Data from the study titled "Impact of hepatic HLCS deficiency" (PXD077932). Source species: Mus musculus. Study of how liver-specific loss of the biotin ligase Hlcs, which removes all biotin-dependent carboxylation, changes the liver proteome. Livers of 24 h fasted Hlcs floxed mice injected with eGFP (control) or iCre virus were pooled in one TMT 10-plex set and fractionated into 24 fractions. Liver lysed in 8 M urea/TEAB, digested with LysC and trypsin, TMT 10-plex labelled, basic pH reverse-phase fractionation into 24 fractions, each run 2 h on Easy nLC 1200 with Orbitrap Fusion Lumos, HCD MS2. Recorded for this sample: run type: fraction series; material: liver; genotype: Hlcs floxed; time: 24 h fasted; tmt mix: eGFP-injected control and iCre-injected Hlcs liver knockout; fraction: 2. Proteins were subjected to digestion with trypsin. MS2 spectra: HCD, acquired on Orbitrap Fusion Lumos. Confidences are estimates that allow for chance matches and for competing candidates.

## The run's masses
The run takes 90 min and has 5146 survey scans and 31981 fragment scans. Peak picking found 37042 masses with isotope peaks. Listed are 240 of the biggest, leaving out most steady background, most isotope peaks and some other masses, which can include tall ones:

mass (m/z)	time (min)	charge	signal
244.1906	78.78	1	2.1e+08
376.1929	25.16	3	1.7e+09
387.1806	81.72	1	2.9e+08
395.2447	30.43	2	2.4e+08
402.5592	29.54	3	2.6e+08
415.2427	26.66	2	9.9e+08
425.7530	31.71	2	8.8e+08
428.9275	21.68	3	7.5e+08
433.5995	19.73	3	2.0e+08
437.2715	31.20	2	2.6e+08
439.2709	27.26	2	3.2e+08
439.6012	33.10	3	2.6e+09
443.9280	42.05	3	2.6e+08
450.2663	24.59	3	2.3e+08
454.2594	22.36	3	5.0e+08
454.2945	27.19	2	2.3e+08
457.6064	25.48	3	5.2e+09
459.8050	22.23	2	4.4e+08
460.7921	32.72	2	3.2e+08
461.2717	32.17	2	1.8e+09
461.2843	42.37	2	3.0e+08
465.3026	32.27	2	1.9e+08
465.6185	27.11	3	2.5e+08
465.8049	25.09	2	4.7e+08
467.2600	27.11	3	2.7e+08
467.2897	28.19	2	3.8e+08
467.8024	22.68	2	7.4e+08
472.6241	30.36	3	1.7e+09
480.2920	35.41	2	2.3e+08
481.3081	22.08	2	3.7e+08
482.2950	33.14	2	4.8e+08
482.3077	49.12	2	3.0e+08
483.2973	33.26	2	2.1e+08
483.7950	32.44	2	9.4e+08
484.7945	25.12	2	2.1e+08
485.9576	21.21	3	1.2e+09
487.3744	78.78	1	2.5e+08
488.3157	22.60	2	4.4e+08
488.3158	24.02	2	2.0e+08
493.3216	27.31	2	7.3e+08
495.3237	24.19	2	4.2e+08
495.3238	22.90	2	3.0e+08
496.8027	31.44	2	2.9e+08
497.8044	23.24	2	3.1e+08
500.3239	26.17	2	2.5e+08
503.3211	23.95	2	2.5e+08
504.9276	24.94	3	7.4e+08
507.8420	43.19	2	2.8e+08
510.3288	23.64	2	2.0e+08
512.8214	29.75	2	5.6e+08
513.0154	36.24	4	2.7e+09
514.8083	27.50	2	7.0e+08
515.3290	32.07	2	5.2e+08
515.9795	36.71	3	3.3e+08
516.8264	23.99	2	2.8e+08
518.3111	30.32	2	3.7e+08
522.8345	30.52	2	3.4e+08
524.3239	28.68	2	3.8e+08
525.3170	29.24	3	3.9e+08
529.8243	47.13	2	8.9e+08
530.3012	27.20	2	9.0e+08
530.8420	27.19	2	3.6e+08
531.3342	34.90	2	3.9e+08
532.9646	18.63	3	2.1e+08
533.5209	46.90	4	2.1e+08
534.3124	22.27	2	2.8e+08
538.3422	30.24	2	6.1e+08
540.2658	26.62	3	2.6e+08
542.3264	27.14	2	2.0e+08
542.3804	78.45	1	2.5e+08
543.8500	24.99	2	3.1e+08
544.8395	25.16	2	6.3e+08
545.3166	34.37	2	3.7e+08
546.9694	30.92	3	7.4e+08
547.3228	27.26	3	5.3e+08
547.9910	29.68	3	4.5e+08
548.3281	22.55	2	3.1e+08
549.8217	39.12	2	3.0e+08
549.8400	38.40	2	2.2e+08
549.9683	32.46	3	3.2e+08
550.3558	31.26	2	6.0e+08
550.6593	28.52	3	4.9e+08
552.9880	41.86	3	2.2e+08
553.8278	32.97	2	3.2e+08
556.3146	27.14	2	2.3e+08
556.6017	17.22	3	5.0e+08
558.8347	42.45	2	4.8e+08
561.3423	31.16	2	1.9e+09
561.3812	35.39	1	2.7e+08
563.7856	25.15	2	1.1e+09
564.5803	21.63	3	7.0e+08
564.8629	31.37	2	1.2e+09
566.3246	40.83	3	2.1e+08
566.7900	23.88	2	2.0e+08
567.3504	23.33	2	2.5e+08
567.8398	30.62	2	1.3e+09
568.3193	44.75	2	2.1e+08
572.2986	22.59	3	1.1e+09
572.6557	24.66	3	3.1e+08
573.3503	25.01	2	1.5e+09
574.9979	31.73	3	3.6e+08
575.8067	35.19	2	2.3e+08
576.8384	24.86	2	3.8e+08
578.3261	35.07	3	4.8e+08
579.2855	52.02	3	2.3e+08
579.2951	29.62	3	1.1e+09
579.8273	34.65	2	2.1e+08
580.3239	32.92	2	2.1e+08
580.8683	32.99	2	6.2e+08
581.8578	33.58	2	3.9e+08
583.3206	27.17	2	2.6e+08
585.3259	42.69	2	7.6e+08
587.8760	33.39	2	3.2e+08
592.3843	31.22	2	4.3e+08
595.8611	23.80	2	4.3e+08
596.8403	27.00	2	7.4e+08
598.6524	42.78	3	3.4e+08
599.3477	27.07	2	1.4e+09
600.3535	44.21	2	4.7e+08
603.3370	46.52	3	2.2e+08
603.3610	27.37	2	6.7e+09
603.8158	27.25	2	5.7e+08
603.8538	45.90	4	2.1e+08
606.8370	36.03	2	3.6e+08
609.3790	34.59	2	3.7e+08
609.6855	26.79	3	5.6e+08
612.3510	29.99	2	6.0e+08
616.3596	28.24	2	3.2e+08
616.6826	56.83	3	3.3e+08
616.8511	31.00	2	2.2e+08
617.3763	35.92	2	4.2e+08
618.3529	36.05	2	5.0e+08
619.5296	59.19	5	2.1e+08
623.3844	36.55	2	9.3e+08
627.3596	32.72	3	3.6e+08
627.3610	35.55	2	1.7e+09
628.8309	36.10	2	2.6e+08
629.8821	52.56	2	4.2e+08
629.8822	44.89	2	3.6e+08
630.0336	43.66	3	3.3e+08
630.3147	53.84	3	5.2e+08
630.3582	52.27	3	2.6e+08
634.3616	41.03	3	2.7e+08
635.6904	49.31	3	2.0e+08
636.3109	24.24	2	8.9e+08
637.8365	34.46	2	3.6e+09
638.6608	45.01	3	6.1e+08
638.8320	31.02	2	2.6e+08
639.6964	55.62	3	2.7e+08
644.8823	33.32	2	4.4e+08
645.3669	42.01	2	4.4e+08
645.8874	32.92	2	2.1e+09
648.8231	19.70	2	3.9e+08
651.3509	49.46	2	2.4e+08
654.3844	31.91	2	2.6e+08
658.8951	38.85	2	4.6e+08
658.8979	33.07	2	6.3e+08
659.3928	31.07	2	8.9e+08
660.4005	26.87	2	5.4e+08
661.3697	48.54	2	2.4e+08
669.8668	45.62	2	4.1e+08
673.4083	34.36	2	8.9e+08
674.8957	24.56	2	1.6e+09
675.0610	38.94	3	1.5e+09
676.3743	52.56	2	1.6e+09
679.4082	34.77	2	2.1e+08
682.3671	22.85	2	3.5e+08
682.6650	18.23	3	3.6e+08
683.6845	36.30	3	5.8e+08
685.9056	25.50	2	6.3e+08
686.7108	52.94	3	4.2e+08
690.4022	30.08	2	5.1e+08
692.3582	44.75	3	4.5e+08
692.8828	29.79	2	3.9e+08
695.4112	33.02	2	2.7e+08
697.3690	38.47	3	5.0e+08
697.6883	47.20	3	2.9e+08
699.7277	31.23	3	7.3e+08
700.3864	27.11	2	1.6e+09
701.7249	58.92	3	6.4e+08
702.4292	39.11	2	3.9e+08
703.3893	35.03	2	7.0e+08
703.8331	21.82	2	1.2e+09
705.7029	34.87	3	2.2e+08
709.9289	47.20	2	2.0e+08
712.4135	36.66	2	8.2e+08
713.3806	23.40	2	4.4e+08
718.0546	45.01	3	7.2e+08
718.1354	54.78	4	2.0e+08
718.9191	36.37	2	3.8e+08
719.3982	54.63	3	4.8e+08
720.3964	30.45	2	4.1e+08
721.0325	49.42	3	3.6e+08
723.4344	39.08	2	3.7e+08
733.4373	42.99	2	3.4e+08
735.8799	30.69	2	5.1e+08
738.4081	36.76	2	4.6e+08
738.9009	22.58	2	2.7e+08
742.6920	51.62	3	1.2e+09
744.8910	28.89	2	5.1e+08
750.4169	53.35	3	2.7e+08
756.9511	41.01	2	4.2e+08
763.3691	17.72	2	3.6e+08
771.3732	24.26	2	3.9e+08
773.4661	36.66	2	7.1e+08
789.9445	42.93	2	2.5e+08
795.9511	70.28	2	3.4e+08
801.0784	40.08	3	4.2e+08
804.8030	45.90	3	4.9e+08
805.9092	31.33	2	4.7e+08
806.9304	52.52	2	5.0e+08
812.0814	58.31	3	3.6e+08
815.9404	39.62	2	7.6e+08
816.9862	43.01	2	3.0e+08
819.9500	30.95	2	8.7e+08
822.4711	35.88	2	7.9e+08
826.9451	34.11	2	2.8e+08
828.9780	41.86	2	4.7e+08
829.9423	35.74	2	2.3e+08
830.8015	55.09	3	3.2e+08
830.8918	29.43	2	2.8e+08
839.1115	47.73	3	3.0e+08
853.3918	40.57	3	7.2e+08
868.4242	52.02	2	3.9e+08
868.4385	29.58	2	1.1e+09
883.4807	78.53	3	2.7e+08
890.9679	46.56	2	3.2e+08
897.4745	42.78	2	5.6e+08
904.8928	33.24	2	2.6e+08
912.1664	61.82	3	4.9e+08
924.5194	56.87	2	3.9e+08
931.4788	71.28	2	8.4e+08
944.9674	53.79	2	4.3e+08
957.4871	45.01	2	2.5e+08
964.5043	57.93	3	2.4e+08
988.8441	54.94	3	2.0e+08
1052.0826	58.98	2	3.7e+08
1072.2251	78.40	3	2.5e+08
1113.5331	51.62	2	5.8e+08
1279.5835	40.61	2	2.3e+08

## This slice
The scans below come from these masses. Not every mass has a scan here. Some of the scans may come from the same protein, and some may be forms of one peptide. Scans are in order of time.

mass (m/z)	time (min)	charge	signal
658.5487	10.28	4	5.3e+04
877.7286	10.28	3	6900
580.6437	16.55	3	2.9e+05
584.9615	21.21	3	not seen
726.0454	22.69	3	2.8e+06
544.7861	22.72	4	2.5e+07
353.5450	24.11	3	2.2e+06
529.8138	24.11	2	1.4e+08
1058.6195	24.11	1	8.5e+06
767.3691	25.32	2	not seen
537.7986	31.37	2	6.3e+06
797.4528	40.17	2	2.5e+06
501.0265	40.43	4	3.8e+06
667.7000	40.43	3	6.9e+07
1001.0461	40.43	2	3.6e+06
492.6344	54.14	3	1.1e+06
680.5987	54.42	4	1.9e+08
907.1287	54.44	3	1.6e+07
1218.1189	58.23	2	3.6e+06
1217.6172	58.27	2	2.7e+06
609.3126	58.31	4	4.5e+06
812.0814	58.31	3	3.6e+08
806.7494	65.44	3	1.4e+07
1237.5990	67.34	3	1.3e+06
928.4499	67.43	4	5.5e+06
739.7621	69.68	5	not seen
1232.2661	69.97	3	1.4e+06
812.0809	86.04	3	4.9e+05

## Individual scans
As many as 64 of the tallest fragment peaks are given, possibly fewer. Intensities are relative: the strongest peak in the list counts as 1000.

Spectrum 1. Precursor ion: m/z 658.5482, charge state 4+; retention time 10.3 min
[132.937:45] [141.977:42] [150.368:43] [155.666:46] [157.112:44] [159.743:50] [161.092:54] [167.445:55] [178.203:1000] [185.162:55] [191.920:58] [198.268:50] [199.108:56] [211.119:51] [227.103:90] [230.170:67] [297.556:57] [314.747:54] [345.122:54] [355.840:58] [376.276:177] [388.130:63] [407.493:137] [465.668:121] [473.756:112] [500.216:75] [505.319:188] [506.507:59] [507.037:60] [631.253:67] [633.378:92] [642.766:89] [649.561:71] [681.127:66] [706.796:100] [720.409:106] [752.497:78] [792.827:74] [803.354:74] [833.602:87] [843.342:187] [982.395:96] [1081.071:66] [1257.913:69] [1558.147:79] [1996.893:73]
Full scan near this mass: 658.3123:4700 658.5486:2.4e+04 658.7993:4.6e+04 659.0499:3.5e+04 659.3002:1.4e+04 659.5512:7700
Peptide call: DQSDRQDHQSSQSGEPESQEK[TMT6plex], probability 0.90
Protein: Pre-mRNA-splicing factor 38B (Prpf38b, Q80SY5)
Interpreted peaks: 376.276 y1+, 505.319 y2+, 633.378 y3+, 720.409 y4+, 473.756 y6++, 982.395 b8+, 642.766 b11++, 706.796 b12++, 843.342 b15++, 230.170 whole tag

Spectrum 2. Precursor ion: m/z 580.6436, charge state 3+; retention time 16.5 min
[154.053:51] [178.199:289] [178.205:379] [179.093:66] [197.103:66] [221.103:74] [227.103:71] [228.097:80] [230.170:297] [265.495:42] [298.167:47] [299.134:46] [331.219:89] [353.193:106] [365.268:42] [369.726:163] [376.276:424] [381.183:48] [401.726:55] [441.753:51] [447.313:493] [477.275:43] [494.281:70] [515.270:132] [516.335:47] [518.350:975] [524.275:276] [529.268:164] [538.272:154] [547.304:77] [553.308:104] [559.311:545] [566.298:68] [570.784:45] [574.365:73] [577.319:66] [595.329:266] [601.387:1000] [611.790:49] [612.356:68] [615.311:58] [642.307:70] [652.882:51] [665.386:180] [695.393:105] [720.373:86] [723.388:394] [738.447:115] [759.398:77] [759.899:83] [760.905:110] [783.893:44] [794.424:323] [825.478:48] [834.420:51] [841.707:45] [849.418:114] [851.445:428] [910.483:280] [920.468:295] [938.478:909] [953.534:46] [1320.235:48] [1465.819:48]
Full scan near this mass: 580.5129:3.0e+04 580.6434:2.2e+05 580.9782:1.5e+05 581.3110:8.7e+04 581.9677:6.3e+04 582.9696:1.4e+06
Peptide call: [TMT6plex]-TYTQAGSHM[Oxidation]AAK[TMT6plex], probability 0.99
Protein: Catalase (Cat, P24270)
Interpreted peaks: 376.276 y1+, 447.313 y2+, 518.350 y3+, 665.386 y4+, 401.726 y5++, 331.219 b1+, 494.281 b2+, 595.329 b3+, 723.388 b4+, 794.424 b5+, 851.445 b6+, 938.478 b7+, 538.272 b8++, 611.790 b9++, 601.387 y4-CH4SO+, 738.447 y5-CH4SO+, 369.726 y5-CH4SO++, 825.478 y6-CH4SO+, 953.534 y8-CH4SO+, 615.311 y10-NH3++, 577.319 b3-H2O+, 834.420 b6-NH3+, 920.468 b7-H2O+, 529.268 b8-H2O++, 695.393 a4+, 910.483 a7+, 559.311 precursor-CH4SO+++, 230.170 whole tag

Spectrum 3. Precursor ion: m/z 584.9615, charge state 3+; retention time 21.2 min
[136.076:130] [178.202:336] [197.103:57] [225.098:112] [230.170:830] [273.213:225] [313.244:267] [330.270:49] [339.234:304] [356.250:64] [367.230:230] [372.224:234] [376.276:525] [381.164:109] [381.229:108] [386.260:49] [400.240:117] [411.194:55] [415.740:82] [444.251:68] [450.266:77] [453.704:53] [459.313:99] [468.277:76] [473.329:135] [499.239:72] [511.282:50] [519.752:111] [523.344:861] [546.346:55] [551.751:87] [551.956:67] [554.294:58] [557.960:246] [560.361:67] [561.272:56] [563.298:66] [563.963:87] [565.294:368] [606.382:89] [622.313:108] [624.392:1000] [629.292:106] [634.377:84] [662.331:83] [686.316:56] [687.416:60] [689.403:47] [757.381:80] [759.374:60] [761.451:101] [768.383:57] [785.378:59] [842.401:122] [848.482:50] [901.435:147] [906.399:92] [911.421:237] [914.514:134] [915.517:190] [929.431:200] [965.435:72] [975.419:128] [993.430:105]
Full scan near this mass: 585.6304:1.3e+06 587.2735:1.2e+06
Peptide call: [TMT6plex]-HM[Oxidation]NGYGSHTFK[TMT6plex], probability 0.90
Protein: Catalase (Cat, P24270)
Interpreted peaks: 376.276 y1+, 523.344 y2+, 624.392 y3+, 761.451 y4+, 381.229 y4++, 848.482 y5+, 563.298 y8++, 367.230 b1+, 606.382 y3-H2O+, 372.224 y4-H2O++, 415.740 y5-H2O++, 444.251 y6-H2O++, 554.294 y8-H2O++, 450.266 b2-CH4SO+, 975.419 b7-NH3+, 339.234 a1+, 136.076 imm Y, 230.170 whole tag

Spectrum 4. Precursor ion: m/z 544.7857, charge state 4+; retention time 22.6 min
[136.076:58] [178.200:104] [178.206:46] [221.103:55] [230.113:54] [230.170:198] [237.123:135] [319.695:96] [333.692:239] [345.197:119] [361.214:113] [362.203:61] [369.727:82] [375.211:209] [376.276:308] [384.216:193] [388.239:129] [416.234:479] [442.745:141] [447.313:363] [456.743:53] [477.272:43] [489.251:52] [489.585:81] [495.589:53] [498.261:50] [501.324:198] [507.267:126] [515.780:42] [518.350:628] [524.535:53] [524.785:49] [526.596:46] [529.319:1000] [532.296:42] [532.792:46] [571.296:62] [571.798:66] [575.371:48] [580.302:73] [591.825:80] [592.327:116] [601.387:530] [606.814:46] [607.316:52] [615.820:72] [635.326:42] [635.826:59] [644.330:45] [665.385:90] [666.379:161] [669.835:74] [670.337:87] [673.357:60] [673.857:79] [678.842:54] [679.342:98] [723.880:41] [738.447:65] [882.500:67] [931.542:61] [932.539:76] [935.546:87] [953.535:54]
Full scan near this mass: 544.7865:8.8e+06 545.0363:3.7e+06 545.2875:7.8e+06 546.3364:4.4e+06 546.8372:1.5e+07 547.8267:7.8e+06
Against scan 2, this peptide measures about 436.20 Da heavier. Recurring here: scan 2's y1+, y2+, y3+ and y4+.
Peptide call: [TMT6plex]-N[Deamidated]AIHTYTQAGSHM[Oxidation]AAK[TMT6plex], probability 0.99
Protein: Catalase (Cat, P24270)
Interpreted peaks: 376.276 y1+, 447.313 y2+, 518.350 y3+, 665.385 y4+, 345.197 b1+, 416.234 b2+, 529.319 b3+, 666.379 b4+, 333.692 b4++, 384.216 b5++, 580.302 b8++, 615.820 b9++, 644.330 b10++, 601.387 y4-CH4SO+, 738.447 y5-CH4SO+, 882.500 y7-CH4SO+, 953.535 y8-CH4SO+, 375.211 b5-H2O++, 456.743 b6-H2O++, 507.267 b7-H2O++, 571.296 b8-H2O++, 606.814 b9-H2O++, 635.326 b10-H2O++, 678.842 b11-H2O++, 388.239 a2+, 501.324 a3+, 230.113 internal-TQ, 136.076 imm Y, 230.170 whole tag, 571.798 b8-H2O++ isotope, 607.316 b9-H2O++ isotope, 635.826 b10-H2O++ isotope

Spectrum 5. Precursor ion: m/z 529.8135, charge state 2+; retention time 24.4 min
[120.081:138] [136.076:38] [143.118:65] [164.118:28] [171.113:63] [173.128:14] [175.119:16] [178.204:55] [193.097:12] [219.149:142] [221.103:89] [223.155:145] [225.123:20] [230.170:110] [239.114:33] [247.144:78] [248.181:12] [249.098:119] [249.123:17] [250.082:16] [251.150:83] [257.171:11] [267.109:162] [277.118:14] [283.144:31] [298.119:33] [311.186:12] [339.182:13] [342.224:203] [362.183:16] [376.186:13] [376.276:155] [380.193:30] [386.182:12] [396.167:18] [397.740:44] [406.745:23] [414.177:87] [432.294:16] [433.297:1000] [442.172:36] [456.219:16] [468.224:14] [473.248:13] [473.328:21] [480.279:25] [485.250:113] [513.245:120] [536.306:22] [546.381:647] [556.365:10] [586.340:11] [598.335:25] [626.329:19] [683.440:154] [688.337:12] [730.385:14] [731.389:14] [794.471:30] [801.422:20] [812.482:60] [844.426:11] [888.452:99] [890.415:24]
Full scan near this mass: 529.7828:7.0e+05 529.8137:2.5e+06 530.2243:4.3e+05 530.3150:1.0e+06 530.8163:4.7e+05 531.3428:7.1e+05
Peptide call: VFEHIGK[TMT6plex], probability 0.99
Protein: Catalase (Cat, P24270)
Interpreted peaks: 376.276 y1+, 433.297 y2+, 546.381 y3+, 683.440 y4+, 342.224 y4++, 812.482 y5+, 406.745 y5++, 480.279 y6++, 247.144 b2+, 376.186 b3+, 513.245 b4+, 626.329 b5+, 794.471 y5-H2O+, 397.740 y5-H2O++, 219.149 a2+, 485.250 a4+, 598.335 a5+, 143.118 internal-IG-CO, 171.113 internal-IG, 223.155 internal-HI-CO, 239.114 internal-EH-CO, 249.098 internal-EH-H2O, 249.123 internal-FE-CO, 251.150 internal-HI, 267.109 internal-EH, 277.118 internal-FE, 362.183 internal-EHI-H2O, 380.193 internal-EHI, 396.167 internal-FEH-H2O, 414.177 internal-FEH, 120.081 imm F, 230.170 whole tag

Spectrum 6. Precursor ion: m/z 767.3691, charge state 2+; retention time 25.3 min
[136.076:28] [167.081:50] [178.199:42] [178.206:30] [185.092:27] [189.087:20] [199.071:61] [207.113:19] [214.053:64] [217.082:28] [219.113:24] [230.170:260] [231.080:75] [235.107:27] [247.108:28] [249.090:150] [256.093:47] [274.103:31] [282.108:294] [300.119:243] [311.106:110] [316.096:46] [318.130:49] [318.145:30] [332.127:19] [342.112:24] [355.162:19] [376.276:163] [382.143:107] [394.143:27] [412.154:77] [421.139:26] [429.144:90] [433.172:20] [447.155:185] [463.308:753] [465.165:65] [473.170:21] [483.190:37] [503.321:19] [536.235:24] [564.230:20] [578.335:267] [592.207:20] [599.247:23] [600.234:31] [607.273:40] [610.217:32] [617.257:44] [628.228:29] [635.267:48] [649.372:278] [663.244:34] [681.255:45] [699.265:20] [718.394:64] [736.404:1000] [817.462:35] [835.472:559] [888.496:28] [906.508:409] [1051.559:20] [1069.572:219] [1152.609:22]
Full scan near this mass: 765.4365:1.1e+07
Peptide call: DTTM[Oxidation]YAVSADSK[TMT6plex], probability 0.99
Protein: Mitochondrial-processing peptidase subunit alpha (Pmpca, Q9DC61)
Interpreted peaks: 376.276 y1+, 463.308 y2+, 578.335 y3+, 649.372 y4+, 736.404 y5+, 835.472 y6+, 906.508 y7+, 1069.572 y8+, 217.082 b2+, 318.130 b3+, 465.165 b4+, 628.228 b5+, 699.265 b6+, 718.394 y5-H2O+, 817.462 y6-H2O+, 888.496 y7-H2O+, 1051.559 y8-H2O+, 1152.609 y9-CH4SO+, 199.071 b2-H2O+, 300.119 b3-H2O+, 447.155 b4-H2O+, 564.230 b5-CH4SO+, 610.217 b5-H2O+, 635.267 b6-CH4SO+, 681.255 b6-H2O+, 189.087 a2+, 600.234 a5+, 207.113 internal-YA-CO, 231.080 internal-TM[Oxidation]-H2O, 235.107 internal-YA, 249.090 internal-TM[Oxidation], 256.093 internal-SAD-H2O, 274.103 internal-SAD, 311.106 internal-M[Oxidation]Y, 382.143 internal-M[Oxidation]YA, 394.143 internal-TM[Oxidation]Y-H2O, 412.154 internal-TM[Oxidation]Y, 483.190 internal-TM[Oxidation]YA, 136.076 imm Y, 230.170 whole tag

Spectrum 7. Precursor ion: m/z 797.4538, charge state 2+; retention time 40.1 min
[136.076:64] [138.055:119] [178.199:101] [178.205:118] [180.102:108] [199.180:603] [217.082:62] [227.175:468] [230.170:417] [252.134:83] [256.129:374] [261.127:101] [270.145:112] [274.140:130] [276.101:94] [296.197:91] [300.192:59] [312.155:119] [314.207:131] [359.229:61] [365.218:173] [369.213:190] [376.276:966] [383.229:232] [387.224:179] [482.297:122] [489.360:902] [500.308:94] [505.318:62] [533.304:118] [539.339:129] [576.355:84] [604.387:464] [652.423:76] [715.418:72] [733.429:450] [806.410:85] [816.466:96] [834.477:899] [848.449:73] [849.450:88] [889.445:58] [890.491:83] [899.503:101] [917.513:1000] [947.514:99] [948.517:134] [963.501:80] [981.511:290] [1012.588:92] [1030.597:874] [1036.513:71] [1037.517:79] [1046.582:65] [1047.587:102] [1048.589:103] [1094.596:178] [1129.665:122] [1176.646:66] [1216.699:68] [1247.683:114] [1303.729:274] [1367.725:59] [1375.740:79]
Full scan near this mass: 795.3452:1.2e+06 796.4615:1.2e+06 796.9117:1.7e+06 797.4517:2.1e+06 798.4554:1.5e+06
Peptide call: IISSVIM[Oxidation]TEDIK[TMT6plex], probability 0.99
Protein: Eukaryotic translation initiation factor 4 gamma 1 (Eif4g1, Q6NZJ6)
Interpreted peaks: 376.276 y1+, 489.360 y2+, 604.387 y3+, 733.429 y4+, 834.477 y5+, 981.511 y6+, 1094.596 y7+, 1367.725 y10+, 227.175 b2+, 314.207 b3+, 500.308 b5+, 715.418 y4-H2O+, 816.466 y5-H2O+, 917.513 y6-CH4SO+, 963.501 y6-H2O+, 1030.597 y7-CH4SO+, 1129.665 y8-CH4SO+, 1176.646 y8-NH3+, 1216.699 y9-CH4SO+, 1303.729 y10-CH4SO+, 296.197 b3-H2O+, 383.229 b4-H2O+, 482.297 b5-H2O+, 199.180 a2+, 256.129 internal-SSV-H2O, 261.127 internal-IM[Oxidation], 274.140 internal-SSV, 300.192 internal-SVI, 387.224 internal-ISSV, 230.170 whole tag

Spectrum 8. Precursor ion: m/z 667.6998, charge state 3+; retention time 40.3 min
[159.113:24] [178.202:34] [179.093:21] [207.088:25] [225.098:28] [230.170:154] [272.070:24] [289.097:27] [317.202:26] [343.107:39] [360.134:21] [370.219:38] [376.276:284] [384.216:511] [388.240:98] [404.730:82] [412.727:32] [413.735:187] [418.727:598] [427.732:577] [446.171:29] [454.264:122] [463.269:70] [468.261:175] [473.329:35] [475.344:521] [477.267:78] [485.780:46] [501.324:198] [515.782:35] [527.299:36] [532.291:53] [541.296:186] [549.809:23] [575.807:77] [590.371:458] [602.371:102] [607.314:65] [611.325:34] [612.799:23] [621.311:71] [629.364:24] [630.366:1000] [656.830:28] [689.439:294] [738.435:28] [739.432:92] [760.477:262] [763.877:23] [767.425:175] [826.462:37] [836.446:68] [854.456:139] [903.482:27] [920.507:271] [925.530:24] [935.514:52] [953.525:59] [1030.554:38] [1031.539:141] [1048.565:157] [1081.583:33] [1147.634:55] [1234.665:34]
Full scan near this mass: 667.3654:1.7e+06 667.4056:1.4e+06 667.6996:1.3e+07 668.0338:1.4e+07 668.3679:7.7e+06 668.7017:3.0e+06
Peptide call: [TMT6plex]-SALEHSVQC[Carbamidomethyl]AVDVK[TMT6plex], probability 0.99
Protein: Catalase (Cat, P24270)
Interpreted peaks: 376.276 y1+, 475.344 y2+, 590.371 y3+, 689.439 y4+, 760.477 y5+, 920.507 y6+, 1048.565 y7+, 1147.634 y8+, 1234.665 y9+, 317.202 b1+, 388.240 b2+, 501.324 b3+, 630.366 b4+, 767.425 b5+, 384.216 b5++, 854.456 b6+, 427.732 b6++, 953.525 b7+, 477.267 b7++, 1081.583 b8+, 541.296 b8++, 621.311 b9++, 656.830 b10++, 763.877 b12++, 903.482 y6-NH3+, 1030.554 y7-H2O+, 1031.539 y7-NH3+, 515.782 y7-H2O++, 836.446 b6-H2O+, 418.727 b6-H2O++, 935.514 b7-H2O+, 468.261 b7-H2O++, 532.291 b8-H2O++, 612.799 b9-NH3++, 473.329 a3+, 602.371 a4+, 739.432 a5+, 826.462 a6+, 925.530 a7+, 207.088 internal-HS-H2O, 225.098 internal-HS, 289.097 internal-QC[Carbamidomethyl], 360.134 internal-QC[Carbamidomethyl]A, 446.171 internal-C[Carbamidomethyl]AVD, 230.170 whole tag

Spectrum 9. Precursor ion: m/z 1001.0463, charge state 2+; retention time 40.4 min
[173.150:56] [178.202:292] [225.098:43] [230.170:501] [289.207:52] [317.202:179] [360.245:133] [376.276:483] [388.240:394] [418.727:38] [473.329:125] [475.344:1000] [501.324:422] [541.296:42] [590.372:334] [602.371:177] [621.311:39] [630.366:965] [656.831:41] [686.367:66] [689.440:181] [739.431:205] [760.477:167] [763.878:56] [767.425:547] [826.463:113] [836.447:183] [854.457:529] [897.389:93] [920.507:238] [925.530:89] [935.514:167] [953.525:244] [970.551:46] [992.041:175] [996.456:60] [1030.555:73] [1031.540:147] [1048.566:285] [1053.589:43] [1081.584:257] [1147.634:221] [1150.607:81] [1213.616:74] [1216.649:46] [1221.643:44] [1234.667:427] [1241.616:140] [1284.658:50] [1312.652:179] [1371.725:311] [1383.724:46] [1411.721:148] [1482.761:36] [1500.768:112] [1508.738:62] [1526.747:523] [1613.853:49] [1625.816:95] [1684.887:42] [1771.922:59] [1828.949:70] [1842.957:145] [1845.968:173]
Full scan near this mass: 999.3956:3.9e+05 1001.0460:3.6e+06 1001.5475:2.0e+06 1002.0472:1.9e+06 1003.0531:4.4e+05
The same neutral mass as scan 8, at another charge and at about the same time. Recurring here: that scan's y2+, y3+, y4+, y5+, y6+, y7+, y8+ and y9+.
Peptide call: [TMT6plex]-SALEHSVQC[Carbamidomethyl]AVDVK[TMT6plex], probability 0.99
Protein: Catalase (Cat, P24270)
Interpreted peaks: 376.276 y1+, 475.344 y2+, 590.372 y3+, 689.440 y4+, 760.477 y5+, 920.507 y6+, 1048.566 y7+, 1147.634 y8+, 1234.667 y9+, 1371.725 y10+, 686.367 y10++, 1500.768 y11+, 1613.853 y12+, 1684.887 y13+, 317.202 b1+, 388.240 b2+, 501.324 b3+, 630.366 b4+, 767.425 b5+, 854.457 b6+, 953.525 b7+, 1081.584 b8+, 541.296 b8++, 1241.616 b9+, 621.311 b9++, 1312.652 b10+, 656.831 b10++, 1411.721 b11+, 1526.747 b12+, 763.878 b12++, 1625.816 b13+, 1030.555 y7-H2O+, 1031.540 y7-NH3+, 1216.649 y9-H2O+, 1482.761 y11-H2O+, 836.447 b6-H2O+, 935.514 b7-H2O+, 1508.738 b12-H2O+, 289.207 a1+, 360.245 a2+, 473.329 a3+, 602.371 a4+, 739.431 a5+, 826.463 a6+, 925.530 a7+, 1053.589 a8+, 1213.616 a9+, 1284.658 a10+, 1383.724 a11+, 992.041 precursor-H2O++, 225.098 internal-HS, 230.170 whole tag

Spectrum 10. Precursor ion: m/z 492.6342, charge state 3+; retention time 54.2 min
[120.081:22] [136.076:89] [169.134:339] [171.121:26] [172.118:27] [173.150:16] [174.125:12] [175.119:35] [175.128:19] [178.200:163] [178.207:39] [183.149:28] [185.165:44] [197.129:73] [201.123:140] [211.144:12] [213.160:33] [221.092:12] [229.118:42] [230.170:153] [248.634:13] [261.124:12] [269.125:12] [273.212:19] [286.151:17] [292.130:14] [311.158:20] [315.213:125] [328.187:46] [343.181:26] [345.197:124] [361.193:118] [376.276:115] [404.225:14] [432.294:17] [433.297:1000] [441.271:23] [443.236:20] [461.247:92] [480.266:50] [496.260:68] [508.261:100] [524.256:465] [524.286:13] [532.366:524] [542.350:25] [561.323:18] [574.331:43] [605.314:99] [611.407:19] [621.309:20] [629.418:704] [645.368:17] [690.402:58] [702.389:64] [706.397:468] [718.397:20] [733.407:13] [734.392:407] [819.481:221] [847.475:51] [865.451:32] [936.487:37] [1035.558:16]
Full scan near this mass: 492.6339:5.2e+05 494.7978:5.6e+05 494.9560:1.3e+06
Peptide call: [TMT6plex]-DYP[Oxidation]LIPVGK[TMT6plex], probability 0.60
Protein: Catalase (Cat, P24270), if the peptide is right
Interpreted peaks: 376.276 y1+, 433.297 y2+, 532.366 y3+, 629.418 y4+, 315.213 y4++, 345.197 b1+, 508.261 b2+, 621.309 b3+, 734.392 b4+, 847.475 b5+, 611.407 y4-H2O+, 480.266 a2+, 706.397 a4+, 819.481 a5+, 169.134 internal-PV-CO, 183.149 internal-IP-CO, 197.129 internal-PV, 211.144 internal-IP, 136.076 imm Y, 230.170 whole tag

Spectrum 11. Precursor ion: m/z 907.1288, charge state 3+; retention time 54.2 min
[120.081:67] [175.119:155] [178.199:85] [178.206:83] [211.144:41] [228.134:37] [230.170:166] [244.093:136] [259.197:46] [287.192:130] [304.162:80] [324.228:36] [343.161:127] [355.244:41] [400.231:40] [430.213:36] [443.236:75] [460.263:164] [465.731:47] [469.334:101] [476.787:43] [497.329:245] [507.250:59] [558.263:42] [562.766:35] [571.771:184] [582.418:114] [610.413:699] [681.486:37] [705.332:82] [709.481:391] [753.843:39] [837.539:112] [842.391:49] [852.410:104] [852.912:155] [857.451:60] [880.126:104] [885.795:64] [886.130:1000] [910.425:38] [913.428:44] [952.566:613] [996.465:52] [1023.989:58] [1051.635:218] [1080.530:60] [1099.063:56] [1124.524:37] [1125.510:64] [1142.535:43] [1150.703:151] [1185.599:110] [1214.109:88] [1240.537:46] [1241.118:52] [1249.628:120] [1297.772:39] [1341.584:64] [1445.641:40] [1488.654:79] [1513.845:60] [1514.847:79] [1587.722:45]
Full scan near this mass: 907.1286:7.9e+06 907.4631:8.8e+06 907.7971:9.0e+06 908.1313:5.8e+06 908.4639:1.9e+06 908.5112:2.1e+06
Peptide call: [TMT6plex]-GPLLVQDVVFTDEM[Oxidation]AHFDRER, probability 0.99
Protein: Catalase (Cat, P24270)
Interpreted peaks: 175.119 y1+, 304.162 y2+, 460.263 y3+, 430.213 y6++, 465.731 y7++, 287.192 b1+, 497.329 b3+, 610.413 b4+, 709.481 b5+, 837.539 b6+, 952.566 b7+, 1051.635 b8+, 1150.703 b9+, 1297.772 b10+, 1513.845 b12+, 443.236 y3-NH3+, 558.263 y4-NH3+, 705.332 y5-NH3+, 842.391 y6-NH3+, 913.428 y7-NH3+, 1142.535 y9-CH4SO+, 259.197 a1+, 469.334 a3+, 582.418 a4+, 681.486 a5+, 885.795 precursor-CH4SO+++, 211.144 internal-PL, 228.134 internal-VQ, 244.093 internal-QD, 324.228 internal-PLL, 343.161 internal-VQD, 120.081 imm F, 230.170 whole tag, 1514.847 b12+ isotope

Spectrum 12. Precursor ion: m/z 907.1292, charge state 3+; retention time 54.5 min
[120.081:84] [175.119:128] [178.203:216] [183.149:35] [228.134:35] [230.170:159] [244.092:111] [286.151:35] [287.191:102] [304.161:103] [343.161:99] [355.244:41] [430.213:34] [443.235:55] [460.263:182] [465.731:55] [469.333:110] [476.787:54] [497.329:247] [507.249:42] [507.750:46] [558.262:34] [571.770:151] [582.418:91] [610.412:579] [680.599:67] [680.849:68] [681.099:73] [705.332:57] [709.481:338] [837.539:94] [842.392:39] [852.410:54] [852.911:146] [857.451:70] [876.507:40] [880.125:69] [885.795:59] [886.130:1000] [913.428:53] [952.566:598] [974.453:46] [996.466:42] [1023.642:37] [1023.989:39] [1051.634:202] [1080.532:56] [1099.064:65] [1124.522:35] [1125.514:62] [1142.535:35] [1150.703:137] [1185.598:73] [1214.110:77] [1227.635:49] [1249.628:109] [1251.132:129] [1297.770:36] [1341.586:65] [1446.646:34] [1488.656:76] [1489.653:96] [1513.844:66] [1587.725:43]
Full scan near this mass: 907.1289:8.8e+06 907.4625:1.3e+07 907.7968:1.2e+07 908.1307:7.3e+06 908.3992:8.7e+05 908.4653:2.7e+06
Same precursor as scan 11 and at about the same time. Recurring here: that scan's b9+, b10+, b12+, y1+, y2+, y3+, y6++ and y7++.
Peptide call: [TMT6plex]-GPLLVQDVVFTDEM[Oxidation]AHFDRER, probability 0.99
Protein: Catalase (Cat, P24270)
Interpreted peaks: 175.119 y1+, 304.161 y2+, 460.263 y3+, 430.213 y6++, 465.731 y7++, 287.191 b1+, 497.329 b3+, 610.412 b4+, 709.481 b5+, 837.539 b6+, 952.566 b7+, 1051.634 b8+, 1150.703 b9+, 1297.770 b10+, 1513.844 b12+, 286.151 y2-H2O+, 443.235 y3-NH3+, 558.262 y4-NH3+, 705.332 y5-NH3+, 842.392 y6-NH3+, 913.428 y7-NH3+, 1142.535 y9-CH4SO+, 469.333 a3+, 582.418 a4+, 1023.642 a8+, 885.795 precursor-CH4SO+++, 228.134 internal-VQ, 244.092 internal-QD, 343.161 internal-VQD, 120.081 imm F, 230.170 whole tag

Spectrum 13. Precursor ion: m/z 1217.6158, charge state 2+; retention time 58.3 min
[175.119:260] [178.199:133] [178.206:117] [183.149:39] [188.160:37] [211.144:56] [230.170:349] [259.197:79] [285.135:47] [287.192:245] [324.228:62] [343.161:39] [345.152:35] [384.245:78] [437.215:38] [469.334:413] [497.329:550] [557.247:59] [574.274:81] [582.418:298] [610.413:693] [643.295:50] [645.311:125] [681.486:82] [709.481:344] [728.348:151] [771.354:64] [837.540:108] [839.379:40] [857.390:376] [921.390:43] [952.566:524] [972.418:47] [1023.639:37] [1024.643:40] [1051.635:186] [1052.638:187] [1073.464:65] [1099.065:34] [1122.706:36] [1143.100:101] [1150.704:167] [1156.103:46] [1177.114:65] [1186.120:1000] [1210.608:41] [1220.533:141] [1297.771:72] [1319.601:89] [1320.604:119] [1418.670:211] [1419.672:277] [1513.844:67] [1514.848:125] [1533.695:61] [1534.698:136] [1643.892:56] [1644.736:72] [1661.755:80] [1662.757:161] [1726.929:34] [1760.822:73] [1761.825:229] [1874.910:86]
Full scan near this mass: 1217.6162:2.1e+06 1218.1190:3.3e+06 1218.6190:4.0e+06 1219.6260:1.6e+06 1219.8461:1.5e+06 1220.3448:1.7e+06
Against scan 11, this peptide measures about 285.15 Da lighter. Recurring here: scan 11's b5+, b6+, b7+, b8+, b9+, b10+, b12+ and y1+.
Peptide call: [TMT6plex]-GPLLVQDVVFTDEM[Oxidation]AHFDR, probability 0.99
Protein: Catalase (Cat, P24270)
Interpreted peaks: 175.119 y1+, 437.215 y3+, 574.274 y4+, 645.311 y5+, 921.390 y7+, 287.192 b1+, 384.245 b2+, 497.329 b3+, 610.413 b4+, 709.481 b5+, 837.540 b6+, 952.566 b7+, 1051.635 b8+, 1150.704 b9+, 1297.771 b10+, 1513.844 b12+, 557.247 y4-NH3+, 728.348 y6-CH4SO+, 857.390 y7-CH4SO+, 972.418 y8-CH4SO+, 1073.464 y9-CH4SO+, 1220.533 y10-CH4SO+, 1319.601 y11-CH4SO+, 1418.670 y12-CH4SO+, 1533.695 y13-CH4SO+, 1661.755 y14-CH4SO+, 1760.822 y15-CH4SO+, 259.197 a1+, 469.334 a3+, 582.418 a4+, 681.486 a5+, 1023.639 a8+, 1122.706 a9+, 183.149 internal-PL-CO, 211.144 internal-PL, 285.135 internal-HF, 324.228 internal-PLL, 343.161 internal-VQD, 230.170 whole tag, 1024.643 a8+ isotope, 1052.638 b8+ isotope, 1320.604 y11-CH4SO+ isotope, 1419.672 y12-CH4SO+ isotope

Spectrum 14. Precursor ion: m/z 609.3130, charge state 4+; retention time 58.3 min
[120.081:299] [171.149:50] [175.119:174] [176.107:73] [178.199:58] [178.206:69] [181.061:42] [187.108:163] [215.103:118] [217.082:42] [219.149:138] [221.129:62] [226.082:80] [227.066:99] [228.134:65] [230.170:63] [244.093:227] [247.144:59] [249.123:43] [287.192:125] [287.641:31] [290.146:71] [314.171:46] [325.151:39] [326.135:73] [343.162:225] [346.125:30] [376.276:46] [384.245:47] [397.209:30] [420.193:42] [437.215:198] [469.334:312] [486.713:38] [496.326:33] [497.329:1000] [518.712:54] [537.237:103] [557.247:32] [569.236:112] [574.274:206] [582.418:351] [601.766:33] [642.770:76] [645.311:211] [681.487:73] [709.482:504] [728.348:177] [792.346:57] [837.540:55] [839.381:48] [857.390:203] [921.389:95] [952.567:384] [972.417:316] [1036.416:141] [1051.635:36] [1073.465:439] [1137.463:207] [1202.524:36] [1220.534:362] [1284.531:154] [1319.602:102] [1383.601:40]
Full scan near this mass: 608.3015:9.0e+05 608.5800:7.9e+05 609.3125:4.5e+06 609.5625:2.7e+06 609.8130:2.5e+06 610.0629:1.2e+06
Same neutral mass as scan 13, in a different charge state and at about the same time. Shared peaks include that scan's b6+, b7+, b8+, y1+, y3+, y4+, y5+ and y7+.
Peptide call: [TMT6plex]-GPLLVQDVVFTDEM[Oxidation]AHFDR, probability 0.99
Protein: Catalase (Cat, P24270)
Interpreted peaks: 175.119 y1+, 290.146 y2+, 437.215 y3+, 574.274 y4+, 287.641 y4++, 645.311 y5+, 792.346 y6+, 921.389 y7+, 1036.416 y8+, 518.712 y8++, 1137.463 y9+, 569.236 y9++, 1284.531 y10+, 642.770 y10++, 1383.601 y11+, 287.192 b1+, 384.245 b2+, 497.329 b3+, 709.482 b5+, 837.540 b6+, 952.567 b7+, 1051.635 b8+, 557.247 y4-NH3+, 728.348 y6-CH4SO+, 857.390 y7-CH4SO+, 972.417 y8-CH4SO+, 486.713 y8-CH4SO++, 1073.465 y9-CH4SO+, 537.237 y9-CH4SO++, 1220.534 y10-CH4SO+, 1319.602 y11-CH4SO+, 469.334 a3+, 681.487 a5+, 187.108 internal-DV-CO, 215.103 internal-DV, 217.082 internal-TD, 219.149 internal-VF-CO, 221.129 internal-FT-CO, 228.134 internal-VQ, 244.093 internal-QD, 247.144 internal-VF, 249.123 internal-FT, 314.171 internal-DVV, 343.162 internal-VQD, 346.125 internal-TDE, 120.081 imm F, 230.170 whole tag

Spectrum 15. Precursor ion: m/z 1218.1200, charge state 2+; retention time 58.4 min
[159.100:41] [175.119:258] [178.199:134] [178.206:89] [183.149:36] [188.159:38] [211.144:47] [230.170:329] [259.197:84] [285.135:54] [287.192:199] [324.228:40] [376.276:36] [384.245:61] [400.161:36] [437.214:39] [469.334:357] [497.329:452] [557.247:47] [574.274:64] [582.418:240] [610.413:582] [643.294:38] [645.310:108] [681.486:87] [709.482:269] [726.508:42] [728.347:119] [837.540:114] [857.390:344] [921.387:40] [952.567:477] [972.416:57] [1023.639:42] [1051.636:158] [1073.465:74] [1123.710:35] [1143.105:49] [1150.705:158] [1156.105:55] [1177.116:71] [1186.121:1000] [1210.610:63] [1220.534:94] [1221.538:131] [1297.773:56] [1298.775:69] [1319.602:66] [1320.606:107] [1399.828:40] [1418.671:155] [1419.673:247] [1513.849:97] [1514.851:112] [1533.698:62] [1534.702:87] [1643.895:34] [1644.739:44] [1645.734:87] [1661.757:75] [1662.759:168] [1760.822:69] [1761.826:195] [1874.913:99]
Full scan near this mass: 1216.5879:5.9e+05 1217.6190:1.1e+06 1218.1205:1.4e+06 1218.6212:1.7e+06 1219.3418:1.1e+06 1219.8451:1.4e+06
Peptide call: [TMT6plex]-GPLLVQDVVFTDEM[Oxidation]AHFDR isolated at M+1, probability 0.99
Protein: Catalase (Cat, P24270)
Interpreted peaks: 175.119 y1+, 437.214 y3+, 574.274 y4+, 645.310 y5+, 921.387 y7+, 287.192 b1+, 384.245 b2+, 497.329 b3+, 610.413 b4+, 709.482 b5+, 837.540 b6+, 952.567 b7+, 1051.636 b8+, 1150.705 b9+, 1297.773 b10+, 1513.849 b12+, 557.247 y4-NH3+, 728.347 y6-CH4SO+, 857.390 y7-CH4SO+, 972.416 y8-CH4SO+, 1073.465 y9-CH4SO+, 1220.534 y10-CH4SO+, 1319.602 y11-CH4SO+, 1418.671 y12-CH4SO+, 1533.698 y13-CH4SO+, 1661.757 y14-CH4SO+, 1760.822 y15-CH4SO+, 259.197 a1+, 469.334 a3+, 582.418 a4+, 681.486 a5+, 1023.639 a8+, 183.149 internal-PL-CO, 211.144 internal-PL, 285.135 internal-HF, 324.228 internal-PLL, 400.161 internal-HFD, 230.170 whole tag, 1221.538 y10-CH4SO+ isotope, 1298.775 b10+ isotope, 1320.606 y11-CH4SO+ isotope, 1419.673 y12-CH4SO+ isotope, 1514.851 b12+ isotope, 1534.702 y13-CH4SO+ isotope, 1662.759 y14-CH4SO+ isotope, 1761.826 y15-CH4SO+ isotope

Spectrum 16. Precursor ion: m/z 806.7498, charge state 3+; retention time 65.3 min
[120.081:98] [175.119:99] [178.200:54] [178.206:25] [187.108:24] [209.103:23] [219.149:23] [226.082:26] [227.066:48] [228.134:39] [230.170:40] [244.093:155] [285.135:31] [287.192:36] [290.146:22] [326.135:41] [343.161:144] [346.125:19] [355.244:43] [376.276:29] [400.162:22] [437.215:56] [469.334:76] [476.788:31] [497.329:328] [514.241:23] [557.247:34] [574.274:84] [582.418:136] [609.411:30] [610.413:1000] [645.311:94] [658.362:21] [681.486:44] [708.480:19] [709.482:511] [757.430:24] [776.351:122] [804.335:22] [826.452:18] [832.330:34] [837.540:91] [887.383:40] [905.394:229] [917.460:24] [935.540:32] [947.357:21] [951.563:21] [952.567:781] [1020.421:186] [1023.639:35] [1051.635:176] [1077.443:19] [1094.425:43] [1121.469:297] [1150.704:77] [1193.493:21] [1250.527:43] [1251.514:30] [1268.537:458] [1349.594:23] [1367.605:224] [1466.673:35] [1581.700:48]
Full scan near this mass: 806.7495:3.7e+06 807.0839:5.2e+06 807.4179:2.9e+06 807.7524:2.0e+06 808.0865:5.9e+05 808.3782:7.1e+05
Relative to scan 13, this peptide measures about 15.99 Da lighter. Recurring here: scan 13's b6+, b7+, b8+, b9+, y1+, y3+, y4+ and y5+. Shifted by that mass: that scan's y7+ to 905.394.
Peptide call: [TMT6plex]-GPLLVQDVVFTDEMAHFDR, probability 0.99
Protein: Catalase (Cat, P24270)
Interpreted peaks: 175.119 y1+, 290.146 y2+, 437.215 y3+, 574.274 y4+, 645.311 y5+, 776.351 y6+, 905.394 y7+, 1020.421 y8+, 1121.469 y9+, 1268.537 y10+, 1367.605 y11+, 1466.673 y12+, 1581.700 y13+, 287.192 b1+, 497.329 b3+, 610.413 b4+, 709.482 b5+, 837.540 b6+, 952.567 b7+, 1051.635 b8+, 1150.704 b9+, 557.247 y4-NH3+, 887.383 y7-H2O+, 1250.527 y10-H2O+, 1251.514 y10-NH3+, 1349.594 y11-H2O+, 935.540 b7-NH3+, 469.334 a3+, 582.418 a4+, 681.486 a5+, 1023.639 a8+, 209.103 internal-AH, 228.134 internal-VQ, 244.093 internal-QD, 285.135 internal-HF, 343.161 internal-VQD, 346.125 internal-TDE, 400.162 internal-HFD, 120.081 imm F, 230.170 whole tag

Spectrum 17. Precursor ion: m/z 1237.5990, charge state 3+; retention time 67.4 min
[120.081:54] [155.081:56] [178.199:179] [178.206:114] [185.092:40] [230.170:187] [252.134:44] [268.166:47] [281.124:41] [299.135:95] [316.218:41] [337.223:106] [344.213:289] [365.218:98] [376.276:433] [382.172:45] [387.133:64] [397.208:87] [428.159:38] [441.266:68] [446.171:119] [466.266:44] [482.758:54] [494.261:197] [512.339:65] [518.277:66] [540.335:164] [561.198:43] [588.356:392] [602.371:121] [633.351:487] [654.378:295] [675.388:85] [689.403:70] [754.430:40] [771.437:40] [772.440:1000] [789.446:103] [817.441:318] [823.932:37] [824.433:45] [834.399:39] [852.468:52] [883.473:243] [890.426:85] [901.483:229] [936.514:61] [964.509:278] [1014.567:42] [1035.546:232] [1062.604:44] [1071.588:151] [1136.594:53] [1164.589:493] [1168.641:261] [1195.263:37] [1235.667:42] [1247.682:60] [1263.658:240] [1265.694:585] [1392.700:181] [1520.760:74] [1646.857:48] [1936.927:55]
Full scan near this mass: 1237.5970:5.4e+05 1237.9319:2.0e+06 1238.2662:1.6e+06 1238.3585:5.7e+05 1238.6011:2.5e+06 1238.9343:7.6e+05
Peptide call: [TMT6plex]-NPVNYFAEVEQM[Oxidation]AFDPSNM[Oxidation]PPGIEPSPDK[TMT6plex], probability 0.99
Protein: Catalase (Cat, P24270)
Interpreted peaks: 376.276 y1+, 588.356 y3+, 675.388 y4+, 772.440 y5+, 901.483 y6+, 1014.567 y7+, 1071.588 y8+, 1168.641 y9+, 1265.694 y10+, 633.351 y10++, 344.213 b1+, 441.266 b2+, 540.335 b3+, 654.378 b4+, 817.441 b5+, 964.509 b6+, 1035.546 b7+, 1164.589 b8+, 1263.658 b9+, 1392.700 b10+, 1520.760 b11+, 754.430 y5-H2O+, 883.473 y6-H2O+, 1247.682 y10-H2O+, 1646.857 y14-CH4SO+, 1936.927 b15-CH4SO+, 316.218 a1+, 512.339 a3+, 789.446 a5+, 936.514 a6+, 1136.594 a8+, 1235.667 a9+, 155.081 internal-PG, 185.092 internal-PS, 252.134 internal-PPG, 268.166 internal-PGI, 281.124 internal-PSN-H2O, 299.135 internal-PSN, 365.218 internal-PPGI, 397.208 internal-PGIE, 446.171 internal-PSNM[Oxidation], 494.261 internal-PPGIE, 120.081 imm F, 230.170 whole tag

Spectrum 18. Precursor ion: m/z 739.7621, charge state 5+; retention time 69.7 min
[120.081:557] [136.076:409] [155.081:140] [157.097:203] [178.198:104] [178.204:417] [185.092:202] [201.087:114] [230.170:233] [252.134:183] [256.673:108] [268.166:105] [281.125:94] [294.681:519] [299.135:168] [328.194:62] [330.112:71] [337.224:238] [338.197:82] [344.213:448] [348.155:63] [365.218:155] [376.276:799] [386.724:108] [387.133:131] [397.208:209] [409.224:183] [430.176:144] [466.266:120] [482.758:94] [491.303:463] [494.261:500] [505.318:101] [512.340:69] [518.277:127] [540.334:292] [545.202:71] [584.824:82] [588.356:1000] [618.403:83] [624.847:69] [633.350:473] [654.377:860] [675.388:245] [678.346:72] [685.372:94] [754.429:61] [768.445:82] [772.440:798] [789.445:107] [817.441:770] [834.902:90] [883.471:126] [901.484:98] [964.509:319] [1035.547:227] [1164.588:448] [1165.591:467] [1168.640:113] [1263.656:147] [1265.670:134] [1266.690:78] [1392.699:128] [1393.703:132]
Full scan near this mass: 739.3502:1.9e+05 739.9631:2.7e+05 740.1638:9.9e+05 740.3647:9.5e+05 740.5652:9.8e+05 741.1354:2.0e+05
Against scan 17, this peptide measures about 16.00 Da lighter. The peaks in common include scan 17's b10+, y1+, y3+, y4+, y5+, y6+, y9+ and y10++.
Peptide call: [TMT6plex]-NPVNYFAEVEQMAFDPSNM[Oxidation]PPGIEPSPDK[TMT6plex], probability 0.50; alternatively [TMT6plex]-NPVNYFAEVEQM[Oxidation]AFDPSNMPPGIEPSPDK[TMT6plex], probability 0.45
These differ only in where the modification sits.
Protein: Catalase (Cat, P24270)
Interpreted peaks (top candidate): 376.276 y1+, 491.303 y2+, 588.356 y3+, 294.681 y3++, 675.388 y4+, 338.197 y4++, 772.440 y5+, 386.724 y5++, 901.484 y6+, 1168.640 y9+, 584.824 y9++, 633.350 y10++, 344.213 b1+, 540.334 b3+, 654.377 b4+, 817.441 b5+, 964.509 b6+, 1035.547 b7+, 1164.588 b8+, 1263.656 b9+, 1392.699 b10+, 754.429 y5-H2O+, 883.471 y6-H2O+, 512.340 a3+, 789.445 a5+, 155.081 internal-PG, 157.097 internal-PS-CO, 185.092 internal-PS, 201.087 internal-AE, 252.134 internal-PPG, 268.166 internal-PGI, 281.125 internal-PSN-H2O, 299.135 internal-PSN, 348.155 internal-FAE, 365.218 internal-PPGI, 397.208 internal-PGIE, 494.261 internal-PPGIE, 120.081 imm F, 136.076 imm Y, 230.170 whole tag, 1165.591 b8+ isotope, 1393.703 b10+ isotope

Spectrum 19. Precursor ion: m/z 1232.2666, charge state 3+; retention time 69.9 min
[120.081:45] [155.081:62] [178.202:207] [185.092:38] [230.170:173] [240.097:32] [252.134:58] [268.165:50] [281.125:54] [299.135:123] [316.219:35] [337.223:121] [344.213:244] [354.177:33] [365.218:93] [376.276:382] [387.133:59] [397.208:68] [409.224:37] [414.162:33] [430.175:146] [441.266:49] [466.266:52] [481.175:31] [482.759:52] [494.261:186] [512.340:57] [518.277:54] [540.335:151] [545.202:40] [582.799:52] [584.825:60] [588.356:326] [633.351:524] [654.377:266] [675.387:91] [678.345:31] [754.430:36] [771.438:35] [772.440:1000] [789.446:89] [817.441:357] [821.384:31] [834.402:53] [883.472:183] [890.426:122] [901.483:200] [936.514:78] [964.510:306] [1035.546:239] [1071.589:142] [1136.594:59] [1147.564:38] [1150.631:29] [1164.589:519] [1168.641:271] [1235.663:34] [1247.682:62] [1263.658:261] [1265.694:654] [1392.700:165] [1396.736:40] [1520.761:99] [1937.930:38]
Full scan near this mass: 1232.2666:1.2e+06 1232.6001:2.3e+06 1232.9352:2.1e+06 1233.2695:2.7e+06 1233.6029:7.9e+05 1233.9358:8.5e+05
Compared with scan 17, this peptide measures about 16.00 Da lighter. Recurring here: scan 17's y3+, y4+, y5+, y6+, y8+, y9+, y10+ and y10++.
Peptide call: [TMT6plex]-NPVNYFAEVEQM[Oxidation]AFDPSNMPPGIEPSPDK[TMT6plex], probability 0.99
Protein: Catalase (Cat, P24270)
Interpreted peaks: 376.276 y1+, 588.356 y3+, 675.387 y4+, 772.440 y5+, 901.483 y6+, 1071.589 y8+, 1168.641 y9+, 584.825 y9++, 1265.694 y10+, 633.351 y10++, 1396.736 y11+, 344.213 b1+, 441.266 b2+, 540.335 b3+, 654.377 b4+, 817.441 b5+, 964.510 b6+, 1035.546 b7+, 1164.589 b8+, 1263.658 b9+, 1392.700 b10+, 1520.761 b11+, 754.430 y5-H2O+, 883.472 y6-H2O+, 1150.631 y9-H2O+, 1247.682 y10-H2O+, 1147.564 b8-NH3+, 316.219 a1+, 512.340 a3+, 789.446 a5+, 936.514 a6+, 1136.594 a8+, 1235.663 a9+, 155.081 internal-PG, 185.092 internal-PS, 252.134 internal-PPG, 268.165 internal-PGI, 281.125 internal-PSN-H2O, 299.135 internal-PSN, 365.218 internal-PPGI, 397.208 internal-PGIE, 414.162 internal-DPSN, 430.175 internal-PSNM, 481.175 internal-M[Oxidation]AFD, 494.261 internal-PPGIE, 120.081 imm F, 230.170 whole tag

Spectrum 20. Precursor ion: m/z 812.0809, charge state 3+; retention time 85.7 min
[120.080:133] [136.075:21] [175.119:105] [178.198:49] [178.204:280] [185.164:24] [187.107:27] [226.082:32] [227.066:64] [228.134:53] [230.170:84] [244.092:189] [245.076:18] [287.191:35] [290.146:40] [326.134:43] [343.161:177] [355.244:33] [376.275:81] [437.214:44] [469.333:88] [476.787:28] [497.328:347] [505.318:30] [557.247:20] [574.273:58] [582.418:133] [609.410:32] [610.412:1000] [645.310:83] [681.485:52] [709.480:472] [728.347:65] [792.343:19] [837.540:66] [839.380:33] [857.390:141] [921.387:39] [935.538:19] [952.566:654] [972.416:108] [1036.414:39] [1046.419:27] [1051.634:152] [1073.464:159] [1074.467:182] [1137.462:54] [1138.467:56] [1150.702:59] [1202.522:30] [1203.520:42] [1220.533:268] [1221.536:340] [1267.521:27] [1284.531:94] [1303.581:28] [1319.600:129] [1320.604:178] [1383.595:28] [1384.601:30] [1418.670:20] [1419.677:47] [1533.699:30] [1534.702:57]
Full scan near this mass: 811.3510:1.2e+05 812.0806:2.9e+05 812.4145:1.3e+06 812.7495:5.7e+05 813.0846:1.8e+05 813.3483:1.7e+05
Same neutral mass as scan 14, at another charge, but 27 min later. Recurring here: that scan's y4+, y5+, y6+, y7+, y8+, y9+, y10+ and y11+.
Peptide call: [TMT6plex]-GPLLVQDVVFTDEM[Oxidation]AHFDR, probability 0.99
Protein: Catalase (Cat, P24270)
Interpreted peaks: 175.119 y1+, 290.146 y2+, 437.214 y3+, 574.273 y4+, 645.310 y5+, 792.343 y6+, 921.387 y7+, 1036.414 y8+, 1137.462 y9+, 1284.531 y10+, 1383.595 y11+, 287.191 b1+, 497.328 b3+, 610.412 b4+, 709.480 b5+, 837.540 b6+, 952.566 b7+, 1051.634 b8+, 1150.702 b9+, 557.247 y4-NH3+, 728.347 y6-CH4SO+, 857.390 y7-CH4SO+, 972.416 y8-CH4SO+, 1073.464 y9-CH4SO+, 1220.533 y10-CH4SO+, 1319.600 y11-CH4SO+, 1418.670 y12-CH4SO+, 1533.699 y13-CH4SO+, 935.538 b7-NH3+, 469.333 a3+, 582.418 a4+, 681.485 a5+, 227.066 internal-DE-H2O, 228.134 internal-VQ, 244.092 internal-QD, 245.076 internal-DE, 343.161 internal-VQD, 120.080 imm F, 230.170 whole tag, 1074.467 y9-CH4SO+ isotope, 1138.467 y9+ isotope, 1221.536 y10-CH4SO+ isotope, 1320.604 y11-CH4SO+ isotope, 1384.601 y11+ isotope

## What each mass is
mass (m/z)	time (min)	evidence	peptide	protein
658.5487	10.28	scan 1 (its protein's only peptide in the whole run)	DQSDRQDHQSSQSGEPESQEK[TMT6plex]	Prpf38b (rests on one peptide)
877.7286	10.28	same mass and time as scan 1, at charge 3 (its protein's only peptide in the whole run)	DQSDRQDHQSSQSGEPESQEK[TMT6plex]	Prpf38b (rests on one peptide)
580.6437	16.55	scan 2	[TMT6plex]-TYTQAGSHM[Oxidation]AAK[TMT6plex]	Cat
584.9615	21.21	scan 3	[TMT6plex]-HM[Oxidation]NGYGSHTFK[TMT6plex]	Cat
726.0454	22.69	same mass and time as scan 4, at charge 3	[TMT6plex]-N[Deamidated]AIHTYTQAGSHM[Oxidation]AAK[TMT6plex]	Cat
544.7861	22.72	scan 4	[TMT6plex]-N[Deamidated]AIHTYTQAGSHM[Oxidation]AAK[TMT6plex]	Cat
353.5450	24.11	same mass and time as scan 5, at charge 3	VFEHIGK[TMT6plex]	Cat
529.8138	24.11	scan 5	VFEHIGK[TMT6plex]	Cat
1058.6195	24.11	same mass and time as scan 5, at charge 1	VFEHIGK[TMT6plex]	Cat
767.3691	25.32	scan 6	DTTM[Oxidation]YAVSADSK[TMT6plex]	Pmpca
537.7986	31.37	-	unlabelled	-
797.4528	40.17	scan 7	IISSVIM[Oxidation]TEDIK[TMT6plex]	Eif4g1
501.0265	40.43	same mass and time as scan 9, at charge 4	[TMT6plex]-SALEHSVQC[Carbamidomethyl]AVDVK[TMT6plex]	Cat
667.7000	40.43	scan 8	[TMT6plex]-SALEHSVQC[Carbamidomethyl]AVDVK[TMT6plex]	Cat
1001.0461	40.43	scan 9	[TMT6plex]-SALEHSVQC[Carbamidomethyl]AVDVK[TMT6plex]	Cat
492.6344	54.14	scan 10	[TMT6plex]-DYP[Oxidation]LIPVGK[TMT6plex] (uncertain)	Cat, if the peptide is right
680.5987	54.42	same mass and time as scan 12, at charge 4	[TMT6plex]-GPLLVQDVVFTDEM[Oxidation]AHFDRER	Cat
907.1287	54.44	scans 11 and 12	[TMT6plex]-GPLLVQDVVFTDEM[Oxidation]AHFDRER	Cat
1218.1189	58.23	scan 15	[TMT6plex]-GPLLVQDVVFTDEM[Oxidation]AHFDR isolated at M+1	Cat
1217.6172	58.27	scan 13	[TMT6plex]-GPLLVQDVVFTDEM[Oxidation]AHFDR	Cat
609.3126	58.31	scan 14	[TMT6plex]-GPLLVQDVVFTDEM[Oxidation]AHFDR	Cat
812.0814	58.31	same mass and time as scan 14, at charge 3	[TMT6plex]-GPLLVQDVVFTDEM[Oxidation]AHFDR	Cat
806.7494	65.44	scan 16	[TMT6plex]-GPLLVQDVVFTDEMAHFDR	Cat
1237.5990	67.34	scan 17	[TMT6plex]-NPVNYFAEVEQM[Oxidation]AFDPSNM[Oxidation]PPGIEPSPDK[TMT6plex]	Cat
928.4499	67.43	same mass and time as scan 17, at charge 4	[TMT6plex]-NPVNYFAEVEQM[Oxidation]AFDPSNM[Oxidation]PPGIEPSPDK[TMT6plex]	Cat
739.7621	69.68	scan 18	[TMT6plex]-NPVNYFAEVEQMAFDPSNM[Oxidation]PPGIEPSPDK[TMT6plex] (site uncertain)	Cat
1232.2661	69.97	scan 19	[TMT6plex]-NPVNYFAEVEQM[Oxidation]AFDPSNMPPGIEPSPDK[TMT6plex]	Cat
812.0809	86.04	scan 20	[TMT6plex]-GPLLVQDVVFTDEM[Oxidation]AHFDR	Cat

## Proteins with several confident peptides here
- Scans 2, 3, 4, 5, 8, 9, 11, 12, 13, 14, 15, 16, 17, 18, 19 and 20: 8 peptides of Catalase (Cat, P24270). These scans cover residues 48-68, 99-105, 211-221, 321-349, 417-430 and 507-522 of its 527 residues. Scan 10 may belong here too.